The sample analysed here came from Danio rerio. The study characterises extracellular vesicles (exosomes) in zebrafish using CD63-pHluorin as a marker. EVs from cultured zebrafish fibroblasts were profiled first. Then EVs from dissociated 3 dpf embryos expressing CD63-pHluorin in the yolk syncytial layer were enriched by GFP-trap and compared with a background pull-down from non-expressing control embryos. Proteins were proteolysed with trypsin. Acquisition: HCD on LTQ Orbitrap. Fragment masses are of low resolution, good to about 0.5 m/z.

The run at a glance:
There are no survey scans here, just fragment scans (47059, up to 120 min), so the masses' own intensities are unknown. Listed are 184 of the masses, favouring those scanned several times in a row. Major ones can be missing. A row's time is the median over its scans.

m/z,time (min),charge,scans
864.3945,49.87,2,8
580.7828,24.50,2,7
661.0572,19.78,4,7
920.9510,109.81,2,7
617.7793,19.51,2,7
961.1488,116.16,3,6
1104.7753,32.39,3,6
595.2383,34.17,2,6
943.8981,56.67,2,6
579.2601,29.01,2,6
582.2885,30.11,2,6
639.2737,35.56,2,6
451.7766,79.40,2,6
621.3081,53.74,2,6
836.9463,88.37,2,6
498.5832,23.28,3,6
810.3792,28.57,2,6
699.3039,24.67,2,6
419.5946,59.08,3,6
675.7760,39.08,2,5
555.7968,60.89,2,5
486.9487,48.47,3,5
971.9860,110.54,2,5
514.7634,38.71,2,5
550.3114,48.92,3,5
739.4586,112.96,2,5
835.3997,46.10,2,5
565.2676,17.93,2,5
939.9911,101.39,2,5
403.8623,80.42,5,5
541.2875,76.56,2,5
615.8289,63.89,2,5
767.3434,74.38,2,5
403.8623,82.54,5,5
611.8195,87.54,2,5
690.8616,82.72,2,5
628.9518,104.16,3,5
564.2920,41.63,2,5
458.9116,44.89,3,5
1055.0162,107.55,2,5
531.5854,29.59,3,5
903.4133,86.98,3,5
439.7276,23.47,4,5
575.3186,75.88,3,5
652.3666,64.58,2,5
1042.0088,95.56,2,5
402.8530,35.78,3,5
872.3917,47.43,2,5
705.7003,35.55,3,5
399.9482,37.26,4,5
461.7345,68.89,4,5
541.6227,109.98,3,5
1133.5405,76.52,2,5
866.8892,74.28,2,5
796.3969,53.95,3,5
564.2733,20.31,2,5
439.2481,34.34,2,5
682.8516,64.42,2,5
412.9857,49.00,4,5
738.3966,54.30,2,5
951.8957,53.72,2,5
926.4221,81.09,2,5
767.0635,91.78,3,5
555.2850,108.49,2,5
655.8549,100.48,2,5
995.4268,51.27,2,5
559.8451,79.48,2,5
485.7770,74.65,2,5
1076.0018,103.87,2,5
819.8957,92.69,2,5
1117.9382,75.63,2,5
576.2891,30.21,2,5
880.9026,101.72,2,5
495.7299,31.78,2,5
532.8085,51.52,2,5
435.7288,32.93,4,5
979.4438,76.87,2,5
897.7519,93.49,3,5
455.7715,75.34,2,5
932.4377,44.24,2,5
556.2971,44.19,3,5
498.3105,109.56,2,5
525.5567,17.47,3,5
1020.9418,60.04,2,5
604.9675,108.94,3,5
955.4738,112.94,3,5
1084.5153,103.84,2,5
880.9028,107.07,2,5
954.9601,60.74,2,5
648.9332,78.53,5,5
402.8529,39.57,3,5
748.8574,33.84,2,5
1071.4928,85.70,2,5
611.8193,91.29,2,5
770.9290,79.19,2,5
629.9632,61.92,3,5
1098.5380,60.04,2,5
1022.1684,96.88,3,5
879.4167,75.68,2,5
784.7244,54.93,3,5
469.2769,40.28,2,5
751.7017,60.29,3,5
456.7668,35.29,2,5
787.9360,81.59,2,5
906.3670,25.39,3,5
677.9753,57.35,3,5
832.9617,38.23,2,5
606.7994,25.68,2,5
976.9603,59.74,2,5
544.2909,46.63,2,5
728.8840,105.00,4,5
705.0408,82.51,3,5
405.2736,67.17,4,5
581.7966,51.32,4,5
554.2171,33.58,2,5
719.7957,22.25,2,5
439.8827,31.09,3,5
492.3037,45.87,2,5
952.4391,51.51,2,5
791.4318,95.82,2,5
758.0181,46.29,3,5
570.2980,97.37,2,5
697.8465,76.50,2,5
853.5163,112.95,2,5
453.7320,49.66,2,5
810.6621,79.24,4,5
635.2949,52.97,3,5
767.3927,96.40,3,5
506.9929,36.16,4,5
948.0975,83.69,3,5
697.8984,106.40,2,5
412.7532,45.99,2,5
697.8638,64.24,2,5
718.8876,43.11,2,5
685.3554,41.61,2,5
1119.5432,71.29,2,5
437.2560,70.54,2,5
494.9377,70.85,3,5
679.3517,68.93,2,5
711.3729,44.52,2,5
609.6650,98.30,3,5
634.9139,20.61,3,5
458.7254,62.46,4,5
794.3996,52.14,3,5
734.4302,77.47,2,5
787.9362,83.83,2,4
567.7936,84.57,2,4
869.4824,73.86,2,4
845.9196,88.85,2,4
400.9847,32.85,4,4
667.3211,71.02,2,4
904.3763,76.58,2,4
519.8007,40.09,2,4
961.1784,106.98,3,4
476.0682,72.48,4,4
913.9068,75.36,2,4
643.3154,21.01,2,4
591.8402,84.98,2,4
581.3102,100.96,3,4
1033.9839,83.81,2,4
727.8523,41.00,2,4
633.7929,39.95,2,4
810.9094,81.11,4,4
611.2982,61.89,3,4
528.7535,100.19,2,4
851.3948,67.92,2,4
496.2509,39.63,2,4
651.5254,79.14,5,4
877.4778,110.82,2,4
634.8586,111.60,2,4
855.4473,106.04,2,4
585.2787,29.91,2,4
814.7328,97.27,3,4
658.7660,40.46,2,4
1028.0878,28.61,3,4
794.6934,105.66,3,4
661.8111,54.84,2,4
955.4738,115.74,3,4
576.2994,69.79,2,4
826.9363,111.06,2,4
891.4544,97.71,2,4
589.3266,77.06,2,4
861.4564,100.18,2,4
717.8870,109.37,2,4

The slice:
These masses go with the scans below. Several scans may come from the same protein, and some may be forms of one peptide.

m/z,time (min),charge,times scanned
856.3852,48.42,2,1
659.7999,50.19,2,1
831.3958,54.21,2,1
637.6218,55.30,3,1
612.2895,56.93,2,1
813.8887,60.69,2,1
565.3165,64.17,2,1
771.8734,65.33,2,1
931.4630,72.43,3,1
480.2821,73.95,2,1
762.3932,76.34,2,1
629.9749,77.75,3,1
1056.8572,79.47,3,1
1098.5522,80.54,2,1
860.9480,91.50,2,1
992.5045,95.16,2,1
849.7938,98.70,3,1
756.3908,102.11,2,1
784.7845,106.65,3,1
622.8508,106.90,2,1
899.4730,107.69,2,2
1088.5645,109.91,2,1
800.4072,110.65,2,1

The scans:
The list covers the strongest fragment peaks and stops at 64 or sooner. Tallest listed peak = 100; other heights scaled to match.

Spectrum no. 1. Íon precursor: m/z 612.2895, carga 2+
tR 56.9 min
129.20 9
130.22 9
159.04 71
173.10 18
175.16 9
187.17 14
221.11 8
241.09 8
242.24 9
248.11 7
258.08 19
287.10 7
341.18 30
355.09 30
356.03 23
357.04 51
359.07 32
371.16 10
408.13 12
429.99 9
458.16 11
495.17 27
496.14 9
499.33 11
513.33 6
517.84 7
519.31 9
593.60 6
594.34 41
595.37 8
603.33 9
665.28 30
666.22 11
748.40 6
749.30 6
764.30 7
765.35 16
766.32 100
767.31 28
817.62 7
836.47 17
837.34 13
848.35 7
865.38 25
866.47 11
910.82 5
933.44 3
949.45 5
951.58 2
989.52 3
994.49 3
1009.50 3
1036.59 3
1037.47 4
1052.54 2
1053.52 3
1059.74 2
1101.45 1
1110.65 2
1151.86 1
Hits:
  GDWVTAVSC(+57.02)TK, 99%
From: Titin isoform X1 (ttn.2, A0AC58GHF7)
Peaks accounted for: 248.11 y2+; 408.13 y3+; 495.17 y4+; 594.34 y5+; 665.28 y6+; 766.32 y7+; 865.38 y8+; 173.10 b2+; 359.07 b3+; 458.16 b4+; 748.40 y7-H2O+; 749.30 y7-NH3+; 848.35 y8-NH3+; 341.18 b3-H2O+; 603.33 prec-H2O++; 159.04 W immonium; 496.14 y4+ isotope; 595.37 y5+ isotope; 666.22 y6+ isotope; 767.31 y7+ isotope; 866.47 y8+ isotope

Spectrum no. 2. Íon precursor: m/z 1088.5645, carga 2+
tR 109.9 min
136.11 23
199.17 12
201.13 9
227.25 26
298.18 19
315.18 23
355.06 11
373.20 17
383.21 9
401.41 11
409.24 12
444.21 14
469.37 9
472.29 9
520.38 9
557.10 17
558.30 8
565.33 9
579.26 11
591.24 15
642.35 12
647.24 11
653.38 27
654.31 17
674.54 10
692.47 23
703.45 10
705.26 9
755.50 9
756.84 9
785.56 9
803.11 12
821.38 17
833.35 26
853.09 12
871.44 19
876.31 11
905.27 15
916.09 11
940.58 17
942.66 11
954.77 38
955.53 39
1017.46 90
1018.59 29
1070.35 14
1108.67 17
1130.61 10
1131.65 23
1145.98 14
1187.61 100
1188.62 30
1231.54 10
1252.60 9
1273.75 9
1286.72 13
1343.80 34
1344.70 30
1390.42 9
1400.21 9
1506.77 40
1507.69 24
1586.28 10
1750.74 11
Hits:
  ILAENEYGVGLPVETMEAIK, 99%
From: Titin isoform X1 (ttn.2, A0AC58GHF7)
Peaks accounted for: 591.24 y5+; 692.47 y6+; 821.38 y7+; 1017.46 y9+; 1130.61 y10+; 1187.61 y11+; 1286.72 y12+; 1343.80 y13+; 1506.77 y14+; 227.25 b2+; 298.18 b3+; 833.35 b7+; 409.24 b4-H2O+; 653.38 b6-NH3+; 199.17 a2+; 642.35 a6+; 136.11 Y immonium; 1018.59 y9+ isotope; 1188.62 y11+ isotope; 1344.70 y13+ isotope; 1507.69 y14+ isotope

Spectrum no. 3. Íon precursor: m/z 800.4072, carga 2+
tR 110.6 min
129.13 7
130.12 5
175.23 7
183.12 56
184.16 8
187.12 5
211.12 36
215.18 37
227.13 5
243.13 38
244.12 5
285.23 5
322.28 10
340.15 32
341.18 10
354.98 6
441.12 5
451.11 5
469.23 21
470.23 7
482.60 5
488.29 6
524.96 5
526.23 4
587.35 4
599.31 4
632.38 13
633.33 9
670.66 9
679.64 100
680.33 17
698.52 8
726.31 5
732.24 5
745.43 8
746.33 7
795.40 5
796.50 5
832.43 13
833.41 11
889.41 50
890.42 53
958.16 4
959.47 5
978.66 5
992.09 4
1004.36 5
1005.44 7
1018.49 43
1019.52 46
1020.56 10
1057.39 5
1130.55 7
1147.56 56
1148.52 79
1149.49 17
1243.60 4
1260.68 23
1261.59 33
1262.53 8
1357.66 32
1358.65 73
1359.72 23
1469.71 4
Hits:
  IEPLEEGSIYFFR, 99%
From: Titin isoform X1 (ttn.2, A0AC58GHF7)
Peaks accounted for: 175.23 y1+; 322.28 y2+; 469.23 y3+; 632.38 y4+; 745.43 y5+; 832.43 y6+; 889.41 y7+; 1018.49 y8+; 1147.56 y9+; 1260.68 y10+; 1357.66 y11+; 679.64 y11++; 243.13 b2+; 340.15 b3+; 1130.55 y9-NH3+; 1243.60 y10-NH3+; 1469.71 y12-NH3+; 215.18 a2+; 470.23 y3+ isotope

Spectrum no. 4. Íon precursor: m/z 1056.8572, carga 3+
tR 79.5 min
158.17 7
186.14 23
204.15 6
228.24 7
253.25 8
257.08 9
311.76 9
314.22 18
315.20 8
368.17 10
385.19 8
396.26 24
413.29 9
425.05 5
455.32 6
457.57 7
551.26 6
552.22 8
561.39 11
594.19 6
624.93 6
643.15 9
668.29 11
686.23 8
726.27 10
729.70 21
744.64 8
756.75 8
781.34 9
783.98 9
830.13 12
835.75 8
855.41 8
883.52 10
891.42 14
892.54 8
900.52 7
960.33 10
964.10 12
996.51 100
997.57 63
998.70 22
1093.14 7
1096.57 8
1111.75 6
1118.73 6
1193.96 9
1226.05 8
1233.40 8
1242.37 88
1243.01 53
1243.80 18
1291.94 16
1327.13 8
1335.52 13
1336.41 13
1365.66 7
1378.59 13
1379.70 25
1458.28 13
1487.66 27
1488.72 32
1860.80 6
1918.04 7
Hits:
  NAAGVSSVPSDSTGAITAKDEVDPPQIDLDAK, 90%
From: Titin isoform X1 (ttn.2, A0AC58GHF7)
Peaks accounted for: 561.39 y5+; 996.51 y9+; 1111.75 y10+; 1193.96 y23++; 1242.37 y24++; 1291.94 y25++; 1335.52 y26++; 1378.59 y27++; 186.14 b2+; 257.08 b3+; 314.22 b4+; 413.29 b5+; 686.23 b8+; 1233.40 y24-H2O++; 396.26 b5-NH3+; 668.29 b8-H2O+; 158.17 a2+; 385.19 a5+; 997.57 y9+ isotope

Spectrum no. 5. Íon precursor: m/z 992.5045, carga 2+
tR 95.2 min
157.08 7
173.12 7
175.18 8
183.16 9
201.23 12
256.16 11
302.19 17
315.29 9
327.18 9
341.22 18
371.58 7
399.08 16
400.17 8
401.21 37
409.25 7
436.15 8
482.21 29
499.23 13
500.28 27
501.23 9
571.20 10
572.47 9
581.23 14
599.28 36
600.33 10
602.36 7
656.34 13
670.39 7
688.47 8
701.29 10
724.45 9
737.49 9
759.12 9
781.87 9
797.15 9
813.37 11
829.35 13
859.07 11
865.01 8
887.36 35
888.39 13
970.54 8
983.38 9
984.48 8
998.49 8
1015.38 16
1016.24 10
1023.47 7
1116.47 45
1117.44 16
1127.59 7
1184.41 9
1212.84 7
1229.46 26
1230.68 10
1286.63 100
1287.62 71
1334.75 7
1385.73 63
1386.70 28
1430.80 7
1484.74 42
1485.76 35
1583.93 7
Hits:
  VTEAVVVGLTQGEEYSFR, 99%
From: Titin isoform X1 (ttn.2, A0AC58GHF7)
Peaks accounted for: 175.18 y1+; 409.25 y3+; 572.47 y4+; 701.29 y5+; 887.36 y7+; 1015.38 y8+; 1116.47 y9+; 1229.46 y10+; 1286.63 y11+; 1385.73 y12+; 1484.74 y13+; 1583.93 y14+; 201.23 b2+; 401.21 b4+; 500.28 b5+; 599.28 b6+; 157.08 y1-H2O+; 813.37 y6-NH3+; 998.49 y8-NH3+; 183.16 b2-H2O+; 482.21 b5-H2O+; 581.23 b6-H2O+; 737.49 b8-H2O+; 173.12 a2+; 302.19 a3+; 670.39 a7+; 983.38 prec-H2O++; 501.23 b5+ isotope; 600.33 b6+ isotope; 888.39 y7+ isotope; 1016.24 y8+ isotope; 1117.44 y9+ isotope; 1287.62 y11+ isotope; 1386.70 y12+ isotope; 1485.76 y13+ isotope

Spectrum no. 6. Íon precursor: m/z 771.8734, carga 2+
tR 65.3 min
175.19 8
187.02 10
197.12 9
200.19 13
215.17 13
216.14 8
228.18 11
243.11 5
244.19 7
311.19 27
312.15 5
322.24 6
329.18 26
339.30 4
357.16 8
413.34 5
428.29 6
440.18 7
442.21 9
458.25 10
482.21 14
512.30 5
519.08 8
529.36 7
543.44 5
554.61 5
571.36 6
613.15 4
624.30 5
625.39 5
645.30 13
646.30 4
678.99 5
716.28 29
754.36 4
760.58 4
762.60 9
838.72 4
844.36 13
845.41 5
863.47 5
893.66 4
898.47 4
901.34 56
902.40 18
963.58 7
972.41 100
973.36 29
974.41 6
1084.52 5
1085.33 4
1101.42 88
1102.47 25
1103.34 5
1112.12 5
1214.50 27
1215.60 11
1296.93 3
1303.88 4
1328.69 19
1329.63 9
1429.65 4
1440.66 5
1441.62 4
Hits:
  ITNLEAGQAYC(+57.02)FR, 99%
From: Titin isoform X1 (ttn.2, A0AC58GHF7)
Peaks accounted for: 175.19 y1+; 322.24 y2+; 482.21 y3+; 645.30 y4+; 716.28 y5+; 844.36 y6+; 901.34 y7+; 972.41 y8+; 1101.42 y9+; 1214.50 y10+; 1328.69 y11+; 1429.65 y12+; 215.17 b2+; 329.18 b3+; 442.21 b4+; 571.36 b5+; 898.47 b9+; 1084.52 y9-NH3+; 197.12 b2-H2O+; 311.19 b3-H2O+; 624.30 b6-H2O+; 187.02 a2+; 543.44 a5+; 646.30 y4+ isotope; 845.41 y6+ isotope; 902.40 y7+ isotope; 973.36 y8+ isotope; 1085.33 y9-NH3+ isotope; 1102.47 y9+ isotope; 1215.60 y10+ isotope; 1329.63 y11+ isotope

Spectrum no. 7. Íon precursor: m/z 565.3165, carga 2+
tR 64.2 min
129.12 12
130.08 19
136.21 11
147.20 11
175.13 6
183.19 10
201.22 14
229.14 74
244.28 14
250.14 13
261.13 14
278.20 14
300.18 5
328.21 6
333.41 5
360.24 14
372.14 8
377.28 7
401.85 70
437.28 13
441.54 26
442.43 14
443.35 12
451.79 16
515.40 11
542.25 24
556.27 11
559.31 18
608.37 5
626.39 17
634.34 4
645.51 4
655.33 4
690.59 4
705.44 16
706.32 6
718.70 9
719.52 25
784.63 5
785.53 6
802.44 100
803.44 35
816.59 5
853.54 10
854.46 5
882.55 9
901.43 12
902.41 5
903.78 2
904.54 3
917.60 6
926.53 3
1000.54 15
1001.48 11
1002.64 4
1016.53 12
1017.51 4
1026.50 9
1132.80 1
Hits:
  IDVPYVAQPK, 99%
From: Titin isoform X1 (ttn.2, A0AC58GHF7)
Peaks accounted for: 147.20 y1+; 244.28 y2+; 372.14 y3+; 542.25 y5+; 705.44 y6+; 802.44 y7+; 401.85 y7++; 901.43 y8+; 1016.53 y9+; 229.14 b2+; 328.21 b3+; 129.12 y1-H2O+; 130.08 y1-NH3+; 785.53 y7-NH3+; 201.22 a2+; 300.18 a3+; 556.27 prec-H2O++; 136.21 Y immonium; 706.32 y6+ isotope; 803.44 y7+ isotope; 902.41 y8+ isotope; 1017.51 y9+ isotope

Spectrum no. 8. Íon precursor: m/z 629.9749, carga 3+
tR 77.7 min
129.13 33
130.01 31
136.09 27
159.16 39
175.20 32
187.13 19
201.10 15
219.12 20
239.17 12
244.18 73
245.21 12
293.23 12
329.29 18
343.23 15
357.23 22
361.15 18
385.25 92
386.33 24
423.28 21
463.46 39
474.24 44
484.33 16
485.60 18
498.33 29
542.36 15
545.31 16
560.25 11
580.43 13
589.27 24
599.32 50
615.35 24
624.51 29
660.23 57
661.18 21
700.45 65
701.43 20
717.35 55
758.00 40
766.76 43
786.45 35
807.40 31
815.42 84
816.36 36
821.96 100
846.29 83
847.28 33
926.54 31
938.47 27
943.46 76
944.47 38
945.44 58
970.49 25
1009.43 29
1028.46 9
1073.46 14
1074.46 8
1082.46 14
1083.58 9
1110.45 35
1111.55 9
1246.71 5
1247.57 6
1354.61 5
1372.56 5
Hits:
  KEGDDDWVQDTTIPLR, 99%
From: Titin isoform X1 (ttn.2, A0AC58GHF7)
Peaks accounted for: 175.20 y1+; 385.25 y3+; 498.33 y4+; 599.32 y5+; 700.45 y6+; 815.42 y7+; 943.46 y8+; 545.31 b5+; 660.23 b6+; 846.29 b7+; 945.44 b8+; 1073.46 b9+; 1372.56 b12-H2O+; 159.16 W immonium; 386.33 y3+ isotope; 661.18 b6+ isotope; 701.43 y6+ isotope; 816.36 y7+ isotope; 847.28 b7+ isotope; 944.47 y8+ isotope; 1074.46 b9+ isotope

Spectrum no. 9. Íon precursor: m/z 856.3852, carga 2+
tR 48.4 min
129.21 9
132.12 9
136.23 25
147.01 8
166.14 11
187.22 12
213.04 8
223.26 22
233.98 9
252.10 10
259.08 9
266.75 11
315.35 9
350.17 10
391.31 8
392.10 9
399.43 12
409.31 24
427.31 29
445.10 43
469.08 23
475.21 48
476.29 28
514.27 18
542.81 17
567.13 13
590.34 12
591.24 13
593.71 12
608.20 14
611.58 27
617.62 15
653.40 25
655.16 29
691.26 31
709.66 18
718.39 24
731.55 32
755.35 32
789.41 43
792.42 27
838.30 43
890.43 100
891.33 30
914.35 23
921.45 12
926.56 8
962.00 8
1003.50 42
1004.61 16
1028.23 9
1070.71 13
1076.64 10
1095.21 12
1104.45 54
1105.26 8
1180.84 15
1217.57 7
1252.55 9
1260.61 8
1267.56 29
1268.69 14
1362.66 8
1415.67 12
Hits:
  (+42.01)-ESGEYTITAENPSGSK, 70%
From: Titin isoform X1 (ttn.2, A0AC58GHF7), if the peptide is right
Peaks accounted for: 147.01 y1+; 475.21 y5+; 718.39 y7+; 789.41 y8+; 890.43 y9+; 1003.50 y10+; 1104.45 y11+; 1267.56 y12+; 259.08 b2+; 445.10 b4+; 608.20 b5+; 590.34 b5-H2O+; 591.24 b5-NH3+; 691.26 b6-H2O+; 891.33 y9+ isotope; 1004.61 y10+ isotope; 1105.26 y11+ isotope; 1268.69 y12+ isotope

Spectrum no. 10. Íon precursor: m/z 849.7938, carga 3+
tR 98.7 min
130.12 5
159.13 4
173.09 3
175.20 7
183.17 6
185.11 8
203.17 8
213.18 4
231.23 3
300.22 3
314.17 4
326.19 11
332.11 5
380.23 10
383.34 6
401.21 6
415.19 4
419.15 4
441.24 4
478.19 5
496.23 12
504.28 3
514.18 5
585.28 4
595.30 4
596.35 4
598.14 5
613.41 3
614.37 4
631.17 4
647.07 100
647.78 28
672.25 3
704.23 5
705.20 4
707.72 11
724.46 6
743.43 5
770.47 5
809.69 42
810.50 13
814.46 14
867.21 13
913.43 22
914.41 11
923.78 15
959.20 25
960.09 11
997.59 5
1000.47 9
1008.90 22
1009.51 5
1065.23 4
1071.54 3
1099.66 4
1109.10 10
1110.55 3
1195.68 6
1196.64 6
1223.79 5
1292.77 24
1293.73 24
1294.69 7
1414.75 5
Hits:
  TTESLVALDPIDPPGKPDVINVTR, 99%
From: Titin isoform X1 (ttn.2, A0AC58GHF7)
Peaks accounted for: 913.43 y8+; 1195.68 y11+; 1292.77 y12+; 647.07 y12++; 809.69 y15++; 867.21 y16++; 923.78 y17++; 959.20 y18++; 1008.90 y19++; 1065.23 y20++; 1109.10 y21++; 1223.79 y23++; 203.17 b2+; 332.11 b3+; 419.15 b4+; 585.28 y5-NH3+; 185.11 b2-H2O+; 314.17 b3-H2O+; 401.21 b4-H2O+; 613.41 b6-H2O+; 1009.51 b10-H2O+; 914.41 y8+ isotope; 1293.73 y12+ isotope

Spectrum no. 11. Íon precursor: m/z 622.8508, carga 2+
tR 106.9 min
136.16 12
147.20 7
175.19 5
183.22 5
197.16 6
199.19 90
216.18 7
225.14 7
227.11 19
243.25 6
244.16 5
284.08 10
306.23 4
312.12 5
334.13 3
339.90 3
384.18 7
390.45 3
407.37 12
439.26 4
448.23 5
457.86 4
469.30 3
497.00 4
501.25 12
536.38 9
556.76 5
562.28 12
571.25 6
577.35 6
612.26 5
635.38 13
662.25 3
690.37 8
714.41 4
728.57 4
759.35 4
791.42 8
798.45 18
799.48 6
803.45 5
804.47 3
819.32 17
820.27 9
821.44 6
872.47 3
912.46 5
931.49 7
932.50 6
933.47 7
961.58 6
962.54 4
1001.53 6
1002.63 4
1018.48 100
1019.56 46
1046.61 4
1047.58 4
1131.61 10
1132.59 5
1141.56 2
Hits:
  LIGYYVEFLK, 99%
From: Titin isoform X1 (ttn.2, A0AC58GHF7)
Peaks accounted for: 147.20 y1+; 407.37 y3+; 536.38 y4+; 635.38 y5+; 798.45 y6+; 961.58 y7+; 1018.48 y8+; 1131.61 y9+; 227.11 b2+; 284.08 b3+; 243.25 y2-NH3+; 1001.53 y8-NH3+; 199.19 a2+; 136.16 Y immonium; 799.48 y6+ isotope; 962.54 y7+ isotope; 1002.63 y8-NH3+ isotope; 1019.56 y8+ isotope; 1132.59 y9+ isotope

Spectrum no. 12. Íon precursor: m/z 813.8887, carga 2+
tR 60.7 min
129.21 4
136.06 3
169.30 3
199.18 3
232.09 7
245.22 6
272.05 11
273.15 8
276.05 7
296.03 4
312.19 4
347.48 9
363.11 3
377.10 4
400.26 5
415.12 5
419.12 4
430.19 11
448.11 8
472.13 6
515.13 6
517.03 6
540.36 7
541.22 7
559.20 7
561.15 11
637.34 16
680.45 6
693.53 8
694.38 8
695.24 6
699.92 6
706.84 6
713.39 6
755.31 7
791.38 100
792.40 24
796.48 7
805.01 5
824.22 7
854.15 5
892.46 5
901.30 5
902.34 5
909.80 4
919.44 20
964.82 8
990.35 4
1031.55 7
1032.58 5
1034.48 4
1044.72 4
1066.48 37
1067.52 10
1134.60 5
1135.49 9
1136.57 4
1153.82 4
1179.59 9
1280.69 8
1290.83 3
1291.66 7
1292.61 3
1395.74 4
Hits:
  AC(+57.02)DTIFQPGPPGNPR, 99%
From: Titin isoform X1 (ttn.2, A0AC58GHF7)
Peaks accounted for: 272.05 y2+; 540.36 y5+; 637.34 y6+; 694.38 y7+; 347.48 y7++; 791.38 y8+; 919.44 y9+; 1066.48 y10+; 1179.59 y11+; 1280.69 y12+; 1395.74 y13+; 232.09 b2+; 448.11 b4+; 561.15 b5+; 990.35 b9+; 902.34 y9-NH3+; 430.19 b4-H2O+; 805.01 prec-H2O++; 792.40 y8+ isotope; 1067.52 y10+ isotope

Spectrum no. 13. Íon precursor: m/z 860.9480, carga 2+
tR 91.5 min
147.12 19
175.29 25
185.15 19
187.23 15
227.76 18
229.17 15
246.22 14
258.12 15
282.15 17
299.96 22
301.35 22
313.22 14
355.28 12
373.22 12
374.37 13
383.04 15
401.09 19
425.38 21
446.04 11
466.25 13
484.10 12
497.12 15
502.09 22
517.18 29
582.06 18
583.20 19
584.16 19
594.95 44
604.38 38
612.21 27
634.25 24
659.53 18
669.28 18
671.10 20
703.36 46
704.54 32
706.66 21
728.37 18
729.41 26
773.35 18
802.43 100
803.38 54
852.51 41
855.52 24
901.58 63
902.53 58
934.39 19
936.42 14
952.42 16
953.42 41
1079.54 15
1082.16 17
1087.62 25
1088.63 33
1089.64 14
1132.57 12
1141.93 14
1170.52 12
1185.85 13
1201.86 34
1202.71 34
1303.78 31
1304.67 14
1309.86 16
Hits:
  DTTTTNWVVVSATVAR, 99%
From: Titin isoform X1 (ttn.2, A0AC58GHF7)
Peaks accounted for: 246.22 y2+; 517.18 y5+; 604.38 y6+; 703.36 y7+; 802.43 y8+; 901.58 y9+; 1087.62 y10+; 1201.86 y11+; 634.25 b6+; 229.17 y2-NH3+; 401.09 b4-H2O+; 803.38 y8+ isotope

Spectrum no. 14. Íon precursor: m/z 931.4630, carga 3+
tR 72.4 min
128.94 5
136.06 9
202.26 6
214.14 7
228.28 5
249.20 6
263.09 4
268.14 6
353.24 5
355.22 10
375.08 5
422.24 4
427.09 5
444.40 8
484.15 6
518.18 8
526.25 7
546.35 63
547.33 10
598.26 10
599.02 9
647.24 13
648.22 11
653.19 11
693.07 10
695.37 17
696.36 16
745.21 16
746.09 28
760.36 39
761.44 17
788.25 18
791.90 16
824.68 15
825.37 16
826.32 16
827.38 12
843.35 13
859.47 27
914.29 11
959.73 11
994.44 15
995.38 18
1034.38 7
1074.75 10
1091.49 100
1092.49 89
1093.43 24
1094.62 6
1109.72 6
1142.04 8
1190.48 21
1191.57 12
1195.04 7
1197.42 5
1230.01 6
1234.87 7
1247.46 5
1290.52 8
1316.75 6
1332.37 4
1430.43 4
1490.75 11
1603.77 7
Hits:
  VNSNSQNVPKEEYIVPGLEEGAQYK, 90%
From: Titin isoform X1 (ttn.2, A0AC58GHF7)
Peaks accounted for: 695.37 y6+; 994.44 y9+; 1091.49 y10+; 546.35 y10++; 1190.48 y11+; 214.14 b2+; 843.35 b8+; 422.24 b8++; 1197.42 b11+; 745.21 b13++; 484.15 b5-H2O+; 825.37 b8-H2O+; 136.06 Y immonium; 1191.57 y11+ isotope

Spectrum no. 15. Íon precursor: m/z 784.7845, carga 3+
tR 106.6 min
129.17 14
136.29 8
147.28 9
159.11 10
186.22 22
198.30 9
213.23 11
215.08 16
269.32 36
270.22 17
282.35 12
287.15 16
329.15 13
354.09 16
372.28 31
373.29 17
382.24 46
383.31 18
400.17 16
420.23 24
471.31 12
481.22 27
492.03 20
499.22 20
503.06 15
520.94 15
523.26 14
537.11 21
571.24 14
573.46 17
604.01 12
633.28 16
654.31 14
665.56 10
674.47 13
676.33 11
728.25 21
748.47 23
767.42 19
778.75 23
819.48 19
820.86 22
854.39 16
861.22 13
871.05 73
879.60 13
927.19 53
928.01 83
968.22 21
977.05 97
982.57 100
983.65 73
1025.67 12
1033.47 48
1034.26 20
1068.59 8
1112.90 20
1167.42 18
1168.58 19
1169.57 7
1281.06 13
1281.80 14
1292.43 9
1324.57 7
Hits:
  AGGTIVITASSILGKPPPTAVWSK isolated at M+1, 99%
From: Titin isoform X1 (ttn.2, A0AC58GHF7)
Peaks accounted for: 147.28 y1+; 420.23 y3+; 982.57 y9+; 492.03 y9++; 1167.42 y11+; 927.19 y18++; 977.05 y19++; 1033.47 y20++; 186.22 b3+; 287.15 b4+; 400.17 b5+; 499.22 b6+; 382.24 b5-H2O+; 481.22 b6-H2O+; 129.17 b2+ or y1-H2O+; 778.75 prec-H2O+++; 159.11 W immonium; 983.65 y9+ isotope

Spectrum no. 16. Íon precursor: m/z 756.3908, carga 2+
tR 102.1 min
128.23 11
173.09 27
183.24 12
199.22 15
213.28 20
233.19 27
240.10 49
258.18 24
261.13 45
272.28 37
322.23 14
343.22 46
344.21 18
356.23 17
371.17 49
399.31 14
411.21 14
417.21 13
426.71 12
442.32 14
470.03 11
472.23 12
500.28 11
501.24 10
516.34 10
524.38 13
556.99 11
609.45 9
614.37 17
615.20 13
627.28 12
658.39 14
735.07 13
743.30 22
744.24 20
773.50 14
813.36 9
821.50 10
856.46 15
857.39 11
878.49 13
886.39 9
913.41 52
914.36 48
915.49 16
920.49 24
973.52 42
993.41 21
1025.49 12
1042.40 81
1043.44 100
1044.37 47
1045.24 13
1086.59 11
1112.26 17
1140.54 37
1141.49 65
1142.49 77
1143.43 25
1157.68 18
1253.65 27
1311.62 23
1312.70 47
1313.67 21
Hits:
  VTGLVEGLEYEFR, 99%
From: Titin isoform X1 (ttn.2, A0AC58GHF7)
Peaks accounted for: 322.23 y2+; 614.37 y4+; 743.30 y5+; 856.46 y6+; 913.41 y7+; 1042.40 y8+; 1141.49 y9+; 1311.62 y11+; 258.18 b3+; 371.17 b4+; 240.10 b3-H2O+; 1043.44 b10-H2O+; 173.09 a2+; 343.22 a4+; 442.32 a5+; 1044.37 b10-H2O+ isotope

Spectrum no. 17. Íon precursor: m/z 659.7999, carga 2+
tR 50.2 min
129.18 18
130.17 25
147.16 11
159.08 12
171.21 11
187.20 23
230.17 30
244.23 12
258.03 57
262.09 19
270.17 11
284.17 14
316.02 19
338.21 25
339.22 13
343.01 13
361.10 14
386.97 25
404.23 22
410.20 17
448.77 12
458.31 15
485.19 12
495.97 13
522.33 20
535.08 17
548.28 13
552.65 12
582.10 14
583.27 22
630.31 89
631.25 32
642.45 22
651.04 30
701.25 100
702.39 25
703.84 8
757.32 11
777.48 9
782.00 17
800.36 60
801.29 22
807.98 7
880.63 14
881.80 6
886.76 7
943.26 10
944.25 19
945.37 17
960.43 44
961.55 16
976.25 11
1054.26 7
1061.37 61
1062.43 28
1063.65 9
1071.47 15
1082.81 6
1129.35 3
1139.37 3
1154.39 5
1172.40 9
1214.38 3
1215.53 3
Hits:
  AWTC(+57.02)VAPEC(+57.02)PK, 99%
From: Titin isoform X1 (ttn.2, A0AC58GHF7)
Peaks accounted for: 147.16 y1+; 244.23 y2+; 404.23 y3+; 630.31 y5+; 701.25 y6+; 800.36 y7+; 960.43 y8+; 1061.37 y9+; 258.03 b2+; 1172.40 b10+; 129.18 y1-H2O+; 1154.39 b10-H2O+; 230.17 a2+; 651.04 prec-H2O++; 159.08 W immonium; 631.25 y5+ isotope; 702.39 y6+ isotope; 801.29 y7+ isotope; 961.55 y8+ isotope; 1062.43 y9+ isotope

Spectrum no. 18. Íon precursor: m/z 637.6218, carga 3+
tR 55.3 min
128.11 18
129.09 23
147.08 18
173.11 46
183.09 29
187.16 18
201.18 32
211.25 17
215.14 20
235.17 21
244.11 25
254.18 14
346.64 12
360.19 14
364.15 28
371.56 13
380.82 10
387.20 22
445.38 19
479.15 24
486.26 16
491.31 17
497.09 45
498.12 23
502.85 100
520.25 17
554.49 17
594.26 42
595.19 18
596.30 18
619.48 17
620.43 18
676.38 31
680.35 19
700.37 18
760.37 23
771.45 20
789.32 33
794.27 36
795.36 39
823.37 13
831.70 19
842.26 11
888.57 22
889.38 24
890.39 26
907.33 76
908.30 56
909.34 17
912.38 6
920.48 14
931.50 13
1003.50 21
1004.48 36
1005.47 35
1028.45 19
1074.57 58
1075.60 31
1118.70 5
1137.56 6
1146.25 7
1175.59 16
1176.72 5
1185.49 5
Hits:
  HPFDPPSEPLNC(+57.02)C(+57.02)VNK, 99%
From: Titin isoform X1 (ttn.2, A0AC58GHF7)
Peaks accounted for: 147.08 y1+; 360.19 y3+; 520.25 y4+; 680.35 y5+; 794.27 y6+; 235.17 b2+; 497.09 b4+; 594.26 b5+; 346.64 b6++; 129.09 y1-H2O+; 244.11 y2-NH3+; 364.15 b3-H2O+; 479.15 b4-H2O+; 760.37 b7-H2O+; 502.85 y8++ or b9++; 889.38 y7-H2O+ or b8-H2O+; 907.33 y7+ or b8+; 1004.48 y8+ or b9+; 595.19 b5+ isotope

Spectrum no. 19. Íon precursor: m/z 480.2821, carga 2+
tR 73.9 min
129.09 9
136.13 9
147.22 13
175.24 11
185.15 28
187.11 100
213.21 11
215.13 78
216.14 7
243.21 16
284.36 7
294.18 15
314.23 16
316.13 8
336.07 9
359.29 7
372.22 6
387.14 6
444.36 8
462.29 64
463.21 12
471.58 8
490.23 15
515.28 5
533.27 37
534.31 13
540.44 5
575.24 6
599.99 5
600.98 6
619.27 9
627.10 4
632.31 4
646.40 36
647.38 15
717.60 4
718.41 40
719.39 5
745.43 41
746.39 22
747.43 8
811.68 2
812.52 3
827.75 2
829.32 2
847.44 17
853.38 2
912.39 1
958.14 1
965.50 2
Hits:
  DVVIAPAFK, 99%
From: Titin isoform X1 (ttn.2, A0AC58GHF7)
Peaks accounted for: 147.22 y1+; 294.18 y2+; 462.29 y4+; 533.27 y5+; 646.40 y6+; 745.43 y7+; 215.13 b2+; 314.23 b3+; 129.09 y1-H2O+; 515.28 y5-H2O+; 187.11 a2+; 463.21 y4+ isotope; 534.31 y5+ isotope; 647.38 y6+ isotope; 746.39 y7+ isotope

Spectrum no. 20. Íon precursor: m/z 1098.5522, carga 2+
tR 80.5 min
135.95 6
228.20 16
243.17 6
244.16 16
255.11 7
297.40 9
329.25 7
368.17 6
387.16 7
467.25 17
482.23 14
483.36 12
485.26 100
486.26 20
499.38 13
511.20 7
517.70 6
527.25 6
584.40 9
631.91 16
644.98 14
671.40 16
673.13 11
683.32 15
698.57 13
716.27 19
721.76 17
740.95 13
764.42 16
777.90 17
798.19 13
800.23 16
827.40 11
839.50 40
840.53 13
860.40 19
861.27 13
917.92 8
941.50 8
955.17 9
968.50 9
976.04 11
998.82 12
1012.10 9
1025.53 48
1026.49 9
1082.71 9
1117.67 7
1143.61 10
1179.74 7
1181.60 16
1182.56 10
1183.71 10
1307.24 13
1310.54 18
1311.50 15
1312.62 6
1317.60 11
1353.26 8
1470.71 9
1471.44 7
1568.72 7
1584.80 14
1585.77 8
Hits:
  INISALNC(+57.02)EGVGEPASVPGSPK, 99%
From: Titin isoform X1 (ttn.2, A0AC58GHF7)
Peaks accounted for: 244.16 y2+; 485.26 y5+; 671.40 y7+; 839.50 y9+; 968.50 y10+; 1025.53 y11+; 1181.60 y13+; 1310.54 y14+; 1470.71 y15+; 1584.80 y16+; 228.20 b2+; 499.38 b5+; 467.25 y5-H2O+; 976.04 y20-H2O++; 482.23 b5-NH3+; 1143.61 a11+; 584.40 y6+ or a6+; 486.26 y5+ isotope; 840.53 y9+ isotope; 1026.49 y11+ isotope; 1182.56 y13+ isotope; 1311.50 y14+ isotope; 1585.77 y16+ isotope

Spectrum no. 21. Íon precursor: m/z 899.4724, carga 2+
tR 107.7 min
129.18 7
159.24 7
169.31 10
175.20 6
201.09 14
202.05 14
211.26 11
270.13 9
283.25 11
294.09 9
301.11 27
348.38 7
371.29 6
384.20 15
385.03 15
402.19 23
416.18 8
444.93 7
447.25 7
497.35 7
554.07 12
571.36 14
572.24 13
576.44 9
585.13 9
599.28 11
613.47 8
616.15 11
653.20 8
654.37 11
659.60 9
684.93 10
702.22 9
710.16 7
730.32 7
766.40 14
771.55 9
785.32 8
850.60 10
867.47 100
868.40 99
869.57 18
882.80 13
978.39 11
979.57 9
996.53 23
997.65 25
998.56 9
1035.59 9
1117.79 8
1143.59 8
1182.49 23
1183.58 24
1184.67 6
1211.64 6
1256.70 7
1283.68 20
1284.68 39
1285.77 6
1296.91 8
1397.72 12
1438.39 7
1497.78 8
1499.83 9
Hits:
  NSVTLTWEPPLLDGGAK, 99%
From: Titin isoform X1 (ttn.2, A0AC58GHF7)
Peaks accounted for: 447.25 y5+; 867.47 y9+; 996.53 y10+; 1182.49 y11+; 1283.68 y12+; 1497.78 y14+; 202.05 b2+; 301.11 b3+; 402.19 b4+; 129.18 y1-H2O+; 201.09 y2-NH3+; 283.25 b3-H2O+; 384.20 b4-H2O+; 497.35 b5-H2O+; 599.28 b6-NH3+; 785.32 b7-NH3+; 159.24 W immonium

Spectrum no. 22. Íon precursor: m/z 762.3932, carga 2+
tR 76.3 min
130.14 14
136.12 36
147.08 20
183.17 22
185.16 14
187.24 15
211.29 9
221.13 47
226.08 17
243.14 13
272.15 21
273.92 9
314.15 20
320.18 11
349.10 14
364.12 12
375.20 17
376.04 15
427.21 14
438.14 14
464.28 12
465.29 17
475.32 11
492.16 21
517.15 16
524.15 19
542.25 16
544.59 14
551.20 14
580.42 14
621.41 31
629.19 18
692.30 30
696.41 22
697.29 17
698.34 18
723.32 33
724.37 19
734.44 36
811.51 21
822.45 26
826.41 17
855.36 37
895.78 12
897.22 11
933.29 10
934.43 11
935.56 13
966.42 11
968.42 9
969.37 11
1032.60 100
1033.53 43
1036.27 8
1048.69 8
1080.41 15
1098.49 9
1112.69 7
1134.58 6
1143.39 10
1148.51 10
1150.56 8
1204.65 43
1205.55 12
Hits:
  YGVGDPIVTSSVMAK, 99%
From: Titin isoform X1 (ttn.2, A0AC58GHF7)
Peaks accounted for: 147.08 y1+; 349.10 y3+; 723.32 y7+; 822.45 y8+; 935.56 y9+; 1032.60 y10+; 1204.65 y12+; 221.13 b2+; 320.18 b3+; 492.16 b5+; 464.28 a5+; 724.37 y7+ isotope; 1033.53 y10+ isotope; 1205.55 y12+ isotope

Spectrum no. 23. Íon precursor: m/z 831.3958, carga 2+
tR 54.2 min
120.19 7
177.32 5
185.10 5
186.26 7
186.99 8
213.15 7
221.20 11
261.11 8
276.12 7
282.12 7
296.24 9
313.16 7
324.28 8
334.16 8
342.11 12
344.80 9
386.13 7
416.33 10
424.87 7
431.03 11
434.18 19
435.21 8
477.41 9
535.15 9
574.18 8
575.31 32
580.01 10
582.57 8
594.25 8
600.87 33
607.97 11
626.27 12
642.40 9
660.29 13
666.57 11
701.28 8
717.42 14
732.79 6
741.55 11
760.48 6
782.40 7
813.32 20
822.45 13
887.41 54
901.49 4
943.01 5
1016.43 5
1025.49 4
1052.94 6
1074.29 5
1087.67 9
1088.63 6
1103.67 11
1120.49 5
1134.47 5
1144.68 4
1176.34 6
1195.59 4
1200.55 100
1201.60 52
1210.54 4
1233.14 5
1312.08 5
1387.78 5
Hits:
  AGFGEPSEPSQPVMTK, 90%
From: Titin isoform X1 (ttn.2, A0AC58GHF7)
Peaks accounted for: 575.31 y5+; 887.41 y8+; 1016.43 y9+; 1103.67 y10+; 1200.55 y11+; 600.87 y11++; 276.12 b3+; 434.18 a5+; 822.45 prec-H2O++; 120.19 F immonium; 1201.60 y11+ isotope

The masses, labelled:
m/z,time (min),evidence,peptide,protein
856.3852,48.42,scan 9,(+42.01)-ESGEYTITAENPSGSK (uncertain),"ttn.2, if the peptide is right"
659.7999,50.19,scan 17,AWTC(+57.02)VAPEC(+57.02)PK,ttn.2
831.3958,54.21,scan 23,AGFGEPSEPSQPVMTK,ttn.2
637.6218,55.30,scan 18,HPFDPPSEPLNC(+57.02)C(+57.02)VNK,ttn.2
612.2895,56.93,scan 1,GDWVTAVSC(+57.02)TK,ttn.2
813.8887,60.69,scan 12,AC(+57.02)DTIFQPGPPGNPR,ttn.2
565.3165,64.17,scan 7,IDVPYVAQPK,ttn.2
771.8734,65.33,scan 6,ITNLEAGQAYC(+57.02)FR,ttn.2
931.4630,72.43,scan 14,VNSNSQNVPKEEYIVPGLEEGAQYK,ttn.2
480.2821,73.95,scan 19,DVVIAPAFK,ttn.2
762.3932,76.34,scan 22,YGVGDPIVTSSVMAK,ttn.2
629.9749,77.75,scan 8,KEGDDDWVQDTTIPLR,ttn.2
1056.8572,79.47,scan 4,NAAGVSSVPSDSTGAITAKDEVDPPQIDLDAK,ttn.2
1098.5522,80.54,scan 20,INISALNC(+57.02)EGVGEPASVPGSPK,ttn.2
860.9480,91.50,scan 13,DTTTTNWVVVSATVAR,ttn.2
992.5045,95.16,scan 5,VTEAVVVGLTQGEEYSFR,ttn.2
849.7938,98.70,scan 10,TTESLVALDPIDPPGKPDVINVTR,ttn.2
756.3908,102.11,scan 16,VTGLVEGLEYEFR,ttn.2
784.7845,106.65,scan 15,AGGTIVITASSILGKPPPTAVWSK isolated at M+1,ttn.2
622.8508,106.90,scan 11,LIGYYVEFLK,ttn.2
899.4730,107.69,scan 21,NSVTLTWEPPLLDGGAK,ttn.2
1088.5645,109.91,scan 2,ILAENEYGVGLPVETMEAIK,ttn.2
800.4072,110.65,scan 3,IEPLEEGSIYFFR,ttn.2

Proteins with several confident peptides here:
- Scans 1, 2, 3, 4, 5, 6, 7, 8, 10, 11, 12, 13, 14, 15, 16, 17, 18, 19, 20, 21, 22 and 23: 22 peptides of Titin isoform X1 (ttn.2, A0AC58GHF7). These scans cover residues 17735-17745, 17784-17799, 17918-17927, 17936-17960, 18167-18181, 18531-18541, 18546-18558, 18936-18948, 18963-18986, 19091-19114, 19351-19366, 19412-19427, 20448-20462, 20528-20549, 20724-20743, 20802-20819, 20842-20850, 20866-20875, 21216-21247, 21747-21763, 21792-21804 and 22062-22077 of its 31820 residues. Scan 9 may belong here too.